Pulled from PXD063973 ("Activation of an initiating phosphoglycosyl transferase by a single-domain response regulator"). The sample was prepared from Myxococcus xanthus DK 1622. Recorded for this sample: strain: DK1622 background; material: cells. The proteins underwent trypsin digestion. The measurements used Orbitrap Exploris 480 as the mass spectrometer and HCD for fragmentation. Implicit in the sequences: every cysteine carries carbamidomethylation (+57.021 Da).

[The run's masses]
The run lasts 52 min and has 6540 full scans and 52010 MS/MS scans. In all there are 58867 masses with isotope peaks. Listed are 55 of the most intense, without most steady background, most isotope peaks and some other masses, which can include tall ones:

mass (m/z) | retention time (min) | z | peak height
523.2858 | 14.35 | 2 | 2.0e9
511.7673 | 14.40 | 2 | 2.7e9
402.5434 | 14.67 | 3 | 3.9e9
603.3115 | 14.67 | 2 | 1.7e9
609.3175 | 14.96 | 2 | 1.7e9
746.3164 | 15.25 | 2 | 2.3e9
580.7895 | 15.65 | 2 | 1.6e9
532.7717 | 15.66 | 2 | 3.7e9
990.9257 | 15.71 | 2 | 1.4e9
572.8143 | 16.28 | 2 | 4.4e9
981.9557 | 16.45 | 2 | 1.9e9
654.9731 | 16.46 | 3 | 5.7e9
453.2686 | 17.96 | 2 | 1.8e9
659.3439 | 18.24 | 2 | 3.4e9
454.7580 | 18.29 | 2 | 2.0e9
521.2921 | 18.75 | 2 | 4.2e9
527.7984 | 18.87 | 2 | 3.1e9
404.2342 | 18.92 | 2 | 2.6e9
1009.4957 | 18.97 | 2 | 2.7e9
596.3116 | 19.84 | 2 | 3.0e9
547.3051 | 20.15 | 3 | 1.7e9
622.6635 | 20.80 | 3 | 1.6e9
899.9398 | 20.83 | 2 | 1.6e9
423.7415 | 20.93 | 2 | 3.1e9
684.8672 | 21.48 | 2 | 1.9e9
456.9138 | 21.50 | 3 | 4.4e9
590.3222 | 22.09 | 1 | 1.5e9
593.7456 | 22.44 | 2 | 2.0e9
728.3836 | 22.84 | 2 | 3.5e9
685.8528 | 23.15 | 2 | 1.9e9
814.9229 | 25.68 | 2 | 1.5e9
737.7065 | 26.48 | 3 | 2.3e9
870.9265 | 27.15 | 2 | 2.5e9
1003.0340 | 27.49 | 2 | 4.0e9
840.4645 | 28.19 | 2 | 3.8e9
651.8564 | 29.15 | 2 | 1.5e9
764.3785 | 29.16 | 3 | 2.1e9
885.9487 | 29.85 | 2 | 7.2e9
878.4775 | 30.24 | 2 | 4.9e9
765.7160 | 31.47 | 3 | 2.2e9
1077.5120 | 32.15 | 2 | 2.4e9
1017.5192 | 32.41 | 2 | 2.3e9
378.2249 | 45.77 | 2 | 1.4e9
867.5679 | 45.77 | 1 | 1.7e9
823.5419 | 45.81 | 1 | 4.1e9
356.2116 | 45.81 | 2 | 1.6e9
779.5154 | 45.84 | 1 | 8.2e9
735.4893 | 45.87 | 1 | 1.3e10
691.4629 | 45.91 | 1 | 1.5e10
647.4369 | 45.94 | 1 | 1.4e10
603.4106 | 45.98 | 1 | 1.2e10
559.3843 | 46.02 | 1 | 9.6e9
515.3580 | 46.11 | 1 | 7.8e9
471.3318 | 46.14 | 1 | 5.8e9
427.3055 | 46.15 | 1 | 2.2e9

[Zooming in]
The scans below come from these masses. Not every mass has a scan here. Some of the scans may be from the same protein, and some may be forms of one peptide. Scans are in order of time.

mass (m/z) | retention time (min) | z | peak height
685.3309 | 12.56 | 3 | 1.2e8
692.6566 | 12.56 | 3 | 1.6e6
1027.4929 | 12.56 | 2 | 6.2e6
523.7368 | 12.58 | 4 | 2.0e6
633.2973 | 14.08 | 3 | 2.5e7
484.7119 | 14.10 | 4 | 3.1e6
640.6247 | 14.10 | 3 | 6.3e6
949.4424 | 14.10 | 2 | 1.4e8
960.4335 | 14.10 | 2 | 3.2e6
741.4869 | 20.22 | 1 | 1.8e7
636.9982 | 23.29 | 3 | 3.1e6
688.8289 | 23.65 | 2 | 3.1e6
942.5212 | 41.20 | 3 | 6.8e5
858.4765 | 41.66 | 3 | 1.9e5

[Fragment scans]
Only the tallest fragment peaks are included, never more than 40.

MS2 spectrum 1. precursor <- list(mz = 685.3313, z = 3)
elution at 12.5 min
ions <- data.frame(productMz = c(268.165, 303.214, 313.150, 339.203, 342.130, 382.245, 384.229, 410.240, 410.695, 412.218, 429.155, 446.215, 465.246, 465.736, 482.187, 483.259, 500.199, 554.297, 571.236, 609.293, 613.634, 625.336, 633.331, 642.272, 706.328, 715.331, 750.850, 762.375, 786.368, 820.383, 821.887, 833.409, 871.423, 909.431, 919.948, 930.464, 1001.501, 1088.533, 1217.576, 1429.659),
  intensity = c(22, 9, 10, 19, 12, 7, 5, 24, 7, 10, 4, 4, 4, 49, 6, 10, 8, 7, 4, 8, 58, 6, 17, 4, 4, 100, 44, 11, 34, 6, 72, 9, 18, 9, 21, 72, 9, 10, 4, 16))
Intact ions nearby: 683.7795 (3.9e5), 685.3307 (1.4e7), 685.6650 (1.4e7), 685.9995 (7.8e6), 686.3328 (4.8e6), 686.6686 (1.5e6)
Identified fragments: 303.21 y2; 633.33 y6; 762.38 y7; 833.41 y8; 930.46 y9; 465.74 y9 2+; 1001.50 y10; 1088.53 y11; 1217.58 y12; 609.29 y12 2+; 1429.66 y14; 715.33 y14 2+; 750.85 y15 2+; 786.37 y16 2+; 821.89 y17 2+; 871.42 y18 2+; 919.95 y19 2+; 613.63 y19 3+; 313.15 b4; 412.22 b5; 483.26 b6; 554.30 b7; 625.34 b8; 706.33 y14-H2O 2+; 465.25 b6-H2O; 268.17 internal APV; 339.20 internal APVA; 342.13 internal PDE; 410.24 internal PVAAA; 500.20 internal PDESA
Suggested sequence: SGAPVAAAPDESAPAEGGSEKR (confidence 99%)
Source protein: Protein RecA (recA, Q1DCH8)

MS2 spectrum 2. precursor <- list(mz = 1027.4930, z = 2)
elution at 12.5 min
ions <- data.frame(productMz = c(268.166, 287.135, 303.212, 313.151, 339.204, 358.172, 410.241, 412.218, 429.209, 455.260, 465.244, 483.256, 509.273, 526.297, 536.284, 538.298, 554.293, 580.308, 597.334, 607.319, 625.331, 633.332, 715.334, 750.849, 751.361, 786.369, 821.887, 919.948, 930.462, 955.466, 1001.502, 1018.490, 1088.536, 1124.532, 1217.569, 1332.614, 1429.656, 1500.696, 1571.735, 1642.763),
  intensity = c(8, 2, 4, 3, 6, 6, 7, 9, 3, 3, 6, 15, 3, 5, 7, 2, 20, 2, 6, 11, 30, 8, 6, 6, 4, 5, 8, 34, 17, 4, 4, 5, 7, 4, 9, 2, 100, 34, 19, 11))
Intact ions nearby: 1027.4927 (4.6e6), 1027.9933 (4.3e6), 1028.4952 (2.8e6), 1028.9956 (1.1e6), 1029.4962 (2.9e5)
Same neutral mass as scan 1, in a different charge state and at about the same time. Shared peaks include scan 1's y11, y12, y14, y14 2+, y15 2+, y16 2+, y17 2+ and y19 2+.
Identified fragments: 303.21 y2; 633.33 y6; 930.46 y9; 1001.50 y10; 1088.54 y11; 1217.57 y12; 1332.61 y13; 1429.66 y14; 715.33 y14 2+; 1500.70 y15; 750.85 y15 2+; 1571.74 y16; 786.37 y16 2+; 1642.76 y17; 821.89 y17 2+; 919.95 y19 2+; 955.47 y20 2+; 313.15 b4; 412.22 b5; 483.26 b6; 554.29 b7; 625.33 b8; 1124.53 b13; 465.24 b6-H2O; 536.28 b7-H2O; 607.32 b8-H2O; 455.26 a6; 526.30 a7; 597.33 a8; 1018.49 precursor-H2O 2+; 268.17 internal APV; 339.20 internal APVA; 410.24 internal PVAAA
Suggested sequence: SGAPVAAAPDESAPAEGGSEKR (confidence 99%)
Source protein: Protein RecA (recA, Q1DCH8)

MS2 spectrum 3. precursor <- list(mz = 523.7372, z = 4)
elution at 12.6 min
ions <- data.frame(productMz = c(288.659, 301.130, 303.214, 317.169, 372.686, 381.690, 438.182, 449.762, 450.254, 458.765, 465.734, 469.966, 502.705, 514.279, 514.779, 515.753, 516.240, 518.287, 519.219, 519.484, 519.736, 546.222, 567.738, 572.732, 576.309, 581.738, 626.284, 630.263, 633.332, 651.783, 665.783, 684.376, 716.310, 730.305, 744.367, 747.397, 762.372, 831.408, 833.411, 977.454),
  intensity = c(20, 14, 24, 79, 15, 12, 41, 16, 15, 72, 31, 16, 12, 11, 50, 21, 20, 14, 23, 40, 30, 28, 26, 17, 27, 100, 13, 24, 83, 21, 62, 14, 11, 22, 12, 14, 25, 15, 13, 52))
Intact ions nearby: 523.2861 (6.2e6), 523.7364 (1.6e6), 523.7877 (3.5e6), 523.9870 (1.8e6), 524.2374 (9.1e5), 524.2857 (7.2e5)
Identified fragments: 303.21 y2; 576.31 y5; 288.66 y5 2+; 633.33 y6; 317.17 y6 2+; 762.37 y7; 381.69 y7 2+; 833.41 y8; 465.73 y9 2+; 626.28 y19 3+; 469.97 y19 4+; 744.37 y7-H2O; 372.69 y7-H2O 2+; 519.48 precursor-NH3 4+; 519.74 precursor-NH3 4+ iso1
Suggested sequence: SGAPVAAAPDESAPAEGGSEKR with a calcium ion in place of two protons (+37.947 Da) (unlocalised) (confidence 40%)
Source protein: Protein RecA (recA, Q1DCH8), if the peptide is right

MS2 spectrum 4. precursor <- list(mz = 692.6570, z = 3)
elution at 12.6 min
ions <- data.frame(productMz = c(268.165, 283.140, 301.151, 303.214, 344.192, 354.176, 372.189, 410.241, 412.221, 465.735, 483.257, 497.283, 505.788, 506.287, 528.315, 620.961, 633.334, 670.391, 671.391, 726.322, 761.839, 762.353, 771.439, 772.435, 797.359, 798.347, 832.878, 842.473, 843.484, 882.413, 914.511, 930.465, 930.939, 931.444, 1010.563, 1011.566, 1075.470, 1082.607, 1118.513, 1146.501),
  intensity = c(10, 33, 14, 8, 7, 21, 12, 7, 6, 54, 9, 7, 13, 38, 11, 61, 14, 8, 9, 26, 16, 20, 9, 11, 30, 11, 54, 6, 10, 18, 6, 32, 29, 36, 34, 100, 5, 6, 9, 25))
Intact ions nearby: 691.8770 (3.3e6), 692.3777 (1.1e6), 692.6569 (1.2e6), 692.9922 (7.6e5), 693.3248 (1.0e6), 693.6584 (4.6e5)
Identified fragments: 303.21 y2; 633.33 y6; 930.47 y9; 465.74 y9 2+; 726.32 y14 2+; 761.84 y15 2+; 797.36 y16 2+; 832.88 y17 2+; 882.41 y18 2+; 930.94 y19 2+; 620.96 y19 3+; 412.22 b5; 483.26 b6; 1075.47 b12; 1146.50 b13; 1118.51 a13; 268.17 internal APV; 410.24 internal PVAAA; 931.44 y19 2+ iso1
Suggested sequence: SGAPVAAAPDESAPAEGGSEKR and a sodium ion in place of a proton (+21.982 Da), position not fixed by the fragments (confidence 40%)
Source protein: Protein RecA (recA, Q1DCH8), if the peptide is right

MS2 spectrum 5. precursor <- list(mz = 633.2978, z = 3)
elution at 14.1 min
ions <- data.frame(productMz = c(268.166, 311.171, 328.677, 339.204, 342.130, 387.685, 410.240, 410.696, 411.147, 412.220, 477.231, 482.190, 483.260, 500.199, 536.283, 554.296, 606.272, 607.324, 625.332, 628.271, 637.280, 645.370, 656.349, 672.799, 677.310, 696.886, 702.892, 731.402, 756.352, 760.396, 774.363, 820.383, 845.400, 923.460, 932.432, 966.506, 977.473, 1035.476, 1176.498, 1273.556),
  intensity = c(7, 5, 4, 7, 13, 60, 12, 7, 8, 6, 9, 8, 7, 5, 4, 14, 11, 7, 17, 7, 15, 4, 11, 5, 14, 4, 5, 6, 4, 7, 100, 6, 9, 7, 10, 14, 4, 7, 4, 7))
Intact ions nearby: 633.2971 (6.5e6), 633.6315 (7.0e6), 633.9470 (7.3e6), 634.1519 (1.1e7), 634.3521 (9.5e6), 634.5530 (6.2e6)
Relative to scan 2, this peptide measures about 156.10 Da lighter. Shared peaks include scan 2's b5, b6, b7 and b8. Moved by the same mass: scan 2's y6 to 477.23 (y5 here), y9 to 774.36 (y8 here), y10 to 845.40 (y9 here), y11 to 932.43 (y10 here), y13 to 1176.50 (y12 here).
Identified fragments: 477.23 y5; 606.27 y6; 677.31 y7; 774.36 y8; 387.69 y8 2+; 845.40 y9; 932.43 y10; 1176.50 y12; 1273.56 y13; 637.28 y13 2+; 672.80 y14 2+; 412.22 b5; 483.26 b6; 554.30 b7; 625.33 b8; 756.35 y8-H2O; 628.27 y13-H2O 2+; 536.28 b7-H2O; 607.32 b8-H2O; 1035.48 b12-H2O; 268.17 internal APV; 311.17 internal AAAP; 339.20 internal APVA; 342.13 internal PDE; 410.24 internal PVAAA; 500.20 internal PDESA
Suggested sequence: SGAPVAAAPDESAPAEGGSEK (confidence 99%)
Source protein: Protein RecA (recA, Q1DCH8)
Probable co-eluting peptide: KRAEEEYAYDTQLQR/3 at m/z 633.98, with 645.37 y5; 760.40 y6; 923.46 y7; 977.47 b8

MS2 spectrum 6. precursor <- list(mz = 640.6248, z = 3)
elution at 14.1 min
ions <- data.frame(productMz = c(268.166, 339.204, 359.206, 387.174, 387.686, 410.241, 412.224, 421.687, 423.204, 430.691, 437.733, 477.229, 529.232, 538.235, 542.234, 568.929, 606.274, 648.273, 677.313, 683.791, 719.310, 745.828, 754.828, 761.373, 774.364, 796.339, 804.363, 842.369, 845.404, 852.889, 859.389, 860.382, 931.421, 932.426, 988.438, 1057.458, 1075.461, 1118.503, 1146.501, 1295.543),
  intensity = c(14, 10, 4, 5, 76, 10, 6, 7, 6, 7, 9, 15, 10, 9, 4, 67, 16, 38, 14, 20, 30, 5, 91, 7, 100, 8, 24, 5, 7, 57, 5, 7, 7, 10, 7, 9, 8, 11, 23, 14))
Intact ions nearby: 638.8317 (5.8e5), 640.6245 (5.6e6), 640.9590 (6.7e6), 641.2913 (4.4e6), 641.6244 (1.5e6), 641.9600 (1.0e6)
Compared with scan 5, the neutral mass is about 21.98 Da heavier. The peaks in common include that scan's b5, y5, y6, y7, y8, y8 2+, y9 and y10. Moved by the same mass, divided by the ion's charge: scan 5's y13 to 1295.54, y13 2+ to 648.27, y14 2+ to 683.79.
Identified fragments: 477.23 y5; 606.27 y6; 677.31 y7; 774.36 y8; 387.69 y8 2+; 845.40 y9; 423.20 y9 2+; 932.43 y10; 542.23 y11 2+; 1295.54 y13; 648.27 y13 2+; 683.79 y14 2+; 719.31 y15 2+; 754.83 y16 2+; 804.36 y17 2+; 852.89 y18 2+; 568.93 y18 3+; 412.22 b5; 988.44 b11; 1075.46 b12; 1146.50 b13; 745.83 y16-H2O 2+; 1057.46 b12-H2O; 1118.50 a13; 268.17 internal APV; 339.20 internal APVA; 410.24 internal PVAAA
Suggested sequence: SGAPVAAAPDESAPAEGGSEK with a sodium ion in place of a proton (+21.982 Da) (unlocalised) (confidence 90%)
Source protein: Protein RecA (recA, Q1DCH8)

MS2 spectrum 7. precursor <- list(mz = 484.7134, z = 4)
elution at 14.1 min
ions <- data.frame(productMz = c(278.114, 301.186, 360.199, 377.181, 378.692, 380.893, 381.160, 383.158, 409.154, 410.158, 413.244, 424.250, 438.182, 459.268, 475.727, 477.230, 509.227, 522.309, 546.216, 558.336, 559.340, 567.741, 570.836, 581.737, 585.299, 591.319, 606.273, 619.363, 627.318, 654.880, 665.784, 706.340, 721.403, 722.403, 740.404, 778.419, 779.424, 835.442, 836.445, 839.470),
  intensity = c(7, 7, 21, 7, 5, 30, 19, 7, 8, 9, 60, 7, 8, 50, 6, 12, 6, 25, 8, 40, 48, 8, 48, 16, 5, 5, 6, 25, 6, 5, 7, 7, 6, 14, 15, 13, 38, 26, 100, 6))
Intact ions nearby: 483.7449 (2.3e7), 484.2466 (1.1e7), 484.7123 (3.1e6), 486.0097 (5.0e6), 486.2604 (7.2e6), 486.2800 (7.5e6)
Identified fragments: 477.23 y5; 606.27 y6
Suggested sequence: SGAPVAAAPDESAPAEGGSEK with a potassium ion in place of a proton (+37.956 Da); the site is not settled (confidence 40%)
Source protein: Protein RecA (recA, Q1DCH8), if the peptide is right

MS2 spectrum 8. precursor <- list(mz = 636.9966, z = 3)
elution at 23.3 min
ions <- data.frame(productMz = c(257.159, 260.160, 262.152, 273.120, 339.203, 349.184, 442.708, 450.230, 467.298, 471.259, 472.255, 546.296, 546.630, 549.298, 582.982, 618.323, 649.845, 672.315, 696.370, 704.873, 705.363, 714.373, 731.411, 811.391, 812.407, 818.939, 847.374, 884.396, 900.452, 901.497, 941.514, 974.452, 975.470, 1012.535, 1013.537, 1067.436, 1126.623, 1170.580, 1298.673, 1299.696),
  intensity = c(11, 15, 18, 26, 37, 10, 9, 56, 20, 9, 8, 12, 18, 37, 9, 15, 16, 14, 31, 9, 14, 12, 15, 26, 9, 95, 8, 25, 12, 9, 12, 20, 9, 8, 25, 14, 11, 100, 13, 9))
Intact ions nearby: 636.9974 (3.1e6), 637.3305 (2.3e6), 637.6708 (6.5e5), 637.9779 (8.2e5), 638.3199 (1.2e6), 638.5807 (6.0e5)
Identified fragments: 262.15 y2; 349.18 y3; 450.23 y4; 549.30 y5; 696.37 y6; 811.39 y7; 974.45 y8; 1170.58 y10; 1298.67 y11; 649.85 y11 2+; 818.94 y14 2+; 546.30 y14 3+; 273.12 b3; 704.87 y12-H2O 2+; 705.36 y12-NH3 2+; 257.16 internal QK; 339.20 internal QPI; 467.30 internal PIQK; 546.63 y14 3+ iso1
Suggested sequence: SGQPIQKPVYDFVTSSR (confidence 99%)
Source protein: Uridine kinase (udk, Q1D4T9)

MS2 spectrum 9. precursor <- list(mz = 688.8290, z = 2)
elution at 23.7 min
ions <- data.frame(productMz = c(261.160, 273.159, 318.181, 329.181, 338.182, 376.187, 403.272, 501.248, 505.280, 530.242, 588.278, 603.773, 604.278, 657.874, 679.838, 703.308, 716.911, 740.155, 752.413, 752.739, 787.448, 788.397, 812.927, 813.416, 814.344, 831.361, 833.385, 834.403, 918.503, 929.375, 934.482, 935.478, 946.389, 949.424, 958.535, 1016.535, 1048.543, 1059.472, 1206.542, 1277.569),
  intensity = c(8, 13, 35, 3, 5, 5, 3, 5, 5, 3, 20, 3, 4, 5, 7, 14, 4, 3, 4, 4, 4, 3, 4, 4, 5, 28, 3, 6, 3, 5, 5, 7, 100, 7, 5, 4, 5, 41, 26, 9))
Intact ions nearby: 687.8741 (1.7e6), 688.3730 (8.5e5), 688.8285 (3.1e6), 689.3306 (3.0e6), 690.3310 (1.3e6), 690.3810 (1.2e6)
Identified fragments: 338.18 y2; 501.25 y3; 588.28 y4; 703.31 y5; 831.36 y6; 946.39 y7; 1059.47 y8; 530.24 y8 2+; 1206.54 y9; 603.77 y9 2+; 1277.57 y10; 318.18 b3; 814.34 y6-NH3; 929.38 y7-NH3; 261.16 internal FI; 376.19 internal FID; 604.28 y9 2+ iso1
Suggested sequence: VAFIDQDSYYR (confidence 99%)
Source protein: Uridine kinase (udk, Q1D4T9)

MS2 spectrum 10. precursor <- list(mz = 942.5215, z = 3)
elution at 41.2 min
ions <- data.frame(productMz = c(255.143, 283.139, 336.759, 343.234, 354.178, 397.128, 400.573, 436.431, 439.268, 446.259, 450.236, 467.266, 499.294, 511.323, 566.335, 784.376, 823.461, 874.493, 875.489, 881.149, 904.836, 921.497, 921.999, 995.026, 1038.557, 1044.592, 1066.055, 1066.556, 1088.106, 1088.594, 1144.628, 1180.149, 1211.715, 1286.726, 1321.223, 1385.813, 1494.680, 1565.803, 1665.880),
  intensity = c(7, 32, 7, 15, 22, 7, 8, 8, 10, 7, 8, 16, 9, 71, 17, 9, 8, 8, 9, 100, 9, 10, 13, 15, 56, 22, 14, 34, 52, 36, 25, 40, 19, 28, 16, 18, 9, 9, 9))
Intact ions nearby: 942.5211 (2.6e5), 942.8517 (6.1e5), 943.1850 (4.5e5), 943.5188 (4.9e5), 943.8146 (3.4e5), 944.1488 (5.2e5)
Identified fragments: 343.23 y3; 511.32 y5; 921.50 y17 2+; 995.03 y18 2+; 1038.56 y19 2+; 1088.11 y20 2+; 1144.63 y21 2+; 1180.15 y22 2+; 1321.22 y25 2+; 881.15 y25 3+; 467.27 b5; 439.27 y9-H2O 2+; 450.24 b5-NH3; 283.14 internal PGQ; 354.18 internal APGQ; 566.34 internal PGQALV; 922.00 y17 2+ iso1
Suggested sequence: LAPGQALVSFSNFTRPLMVAVDPAPVK (confidence 90%)
Source protein: Helicase HerA central domain-containing protein (MXAN_4539, Q1D3R6)

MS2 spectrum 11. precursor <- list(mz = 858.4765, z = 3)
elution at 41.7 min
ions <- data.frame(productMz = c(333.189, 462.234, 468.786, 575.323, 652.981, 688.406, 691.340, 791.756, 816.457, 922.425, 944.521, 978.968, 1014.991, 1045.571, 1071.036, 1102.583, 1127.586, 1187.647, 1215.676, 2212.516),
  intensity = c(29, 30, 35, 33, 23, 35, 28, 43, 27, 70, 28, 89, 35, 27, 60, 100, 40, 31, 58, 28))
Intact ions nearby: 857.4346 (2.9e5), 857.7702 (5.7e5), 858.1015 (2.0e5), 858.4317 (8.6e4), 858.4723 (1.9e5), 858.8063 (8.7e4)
Identified fragments: -
Suggested sequence: no peptide assigned

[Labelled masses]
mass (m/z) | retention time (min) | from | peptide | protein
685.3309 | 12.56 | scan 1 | SGAPVAAAPDESAPAEGGSEKR | recA
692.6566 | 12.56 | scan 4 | SGAPVAAAPDESAPAEGGSEKR, carrying a sodium ion in place of a proton (+21.982 Da) at an undetermined site (only a guess) | recA, if the peptide is right
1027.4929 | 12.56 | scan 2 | SGAPVAAAPDESAPAEGGSEKR | recA
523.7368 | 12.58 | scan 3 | SGAPVAAAPDESAPAEGGSEKR and a calcium ion in place of two protons (+37.947 Da), position not fixed by the fragments (only a guess) | recA, if the peptide is right
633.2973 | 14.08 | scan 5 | SGAPVAAAPDESAPAEGGSEK | recA
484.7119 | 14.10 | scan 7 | SGAPVAAAPDESAPAEGGSEK plus a potassium ion in place of a proton (+37.956 Da), site not determined (only a guess) | recA, if the peptide is right
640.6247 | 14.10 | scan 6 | SGAPVAAAPDESAPAEGGSEK and a sodium ion in place of a proton (+21.982 Da), position not fixed by the fragments | recA
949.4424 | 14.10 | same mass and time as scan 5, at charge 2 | SGAPVAAAPDESAPAEGGSEK | recA
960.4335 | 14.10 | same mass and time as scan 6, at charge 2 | SGAPVAAAPDESAPAEGGSEK and a sodium ion in place of a proton (+21.982 Da), position not fixed by the fragments | recA
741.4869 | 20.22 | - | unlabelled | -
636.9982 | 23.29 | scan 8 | SGQPIQKPVYDFVTSSR | udk
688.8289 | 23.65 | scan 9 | VAFIDQDSYYR | udk
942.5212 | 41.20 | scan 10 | LAPGQALVSFSNFTRPLMVAVDPAPVK | Helicase HerA central domain-containing protein (Q1D3R6)
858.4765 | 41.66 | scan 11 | unlabelled | -

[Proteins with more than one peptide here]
- Scans 1, 2, 5 and 6: 2 peptides of Protein RecA (recA, Q1DCH8). These scans cover residues 335-356 of its 363 residues. Scans 3, 4 and 7 may belong here too.
- Scans 8 and 9: 2 peptides of Uridine kinase (udk, Q1D4T9). These scans cover residues 33-43 and 78-94 of its 211 residues.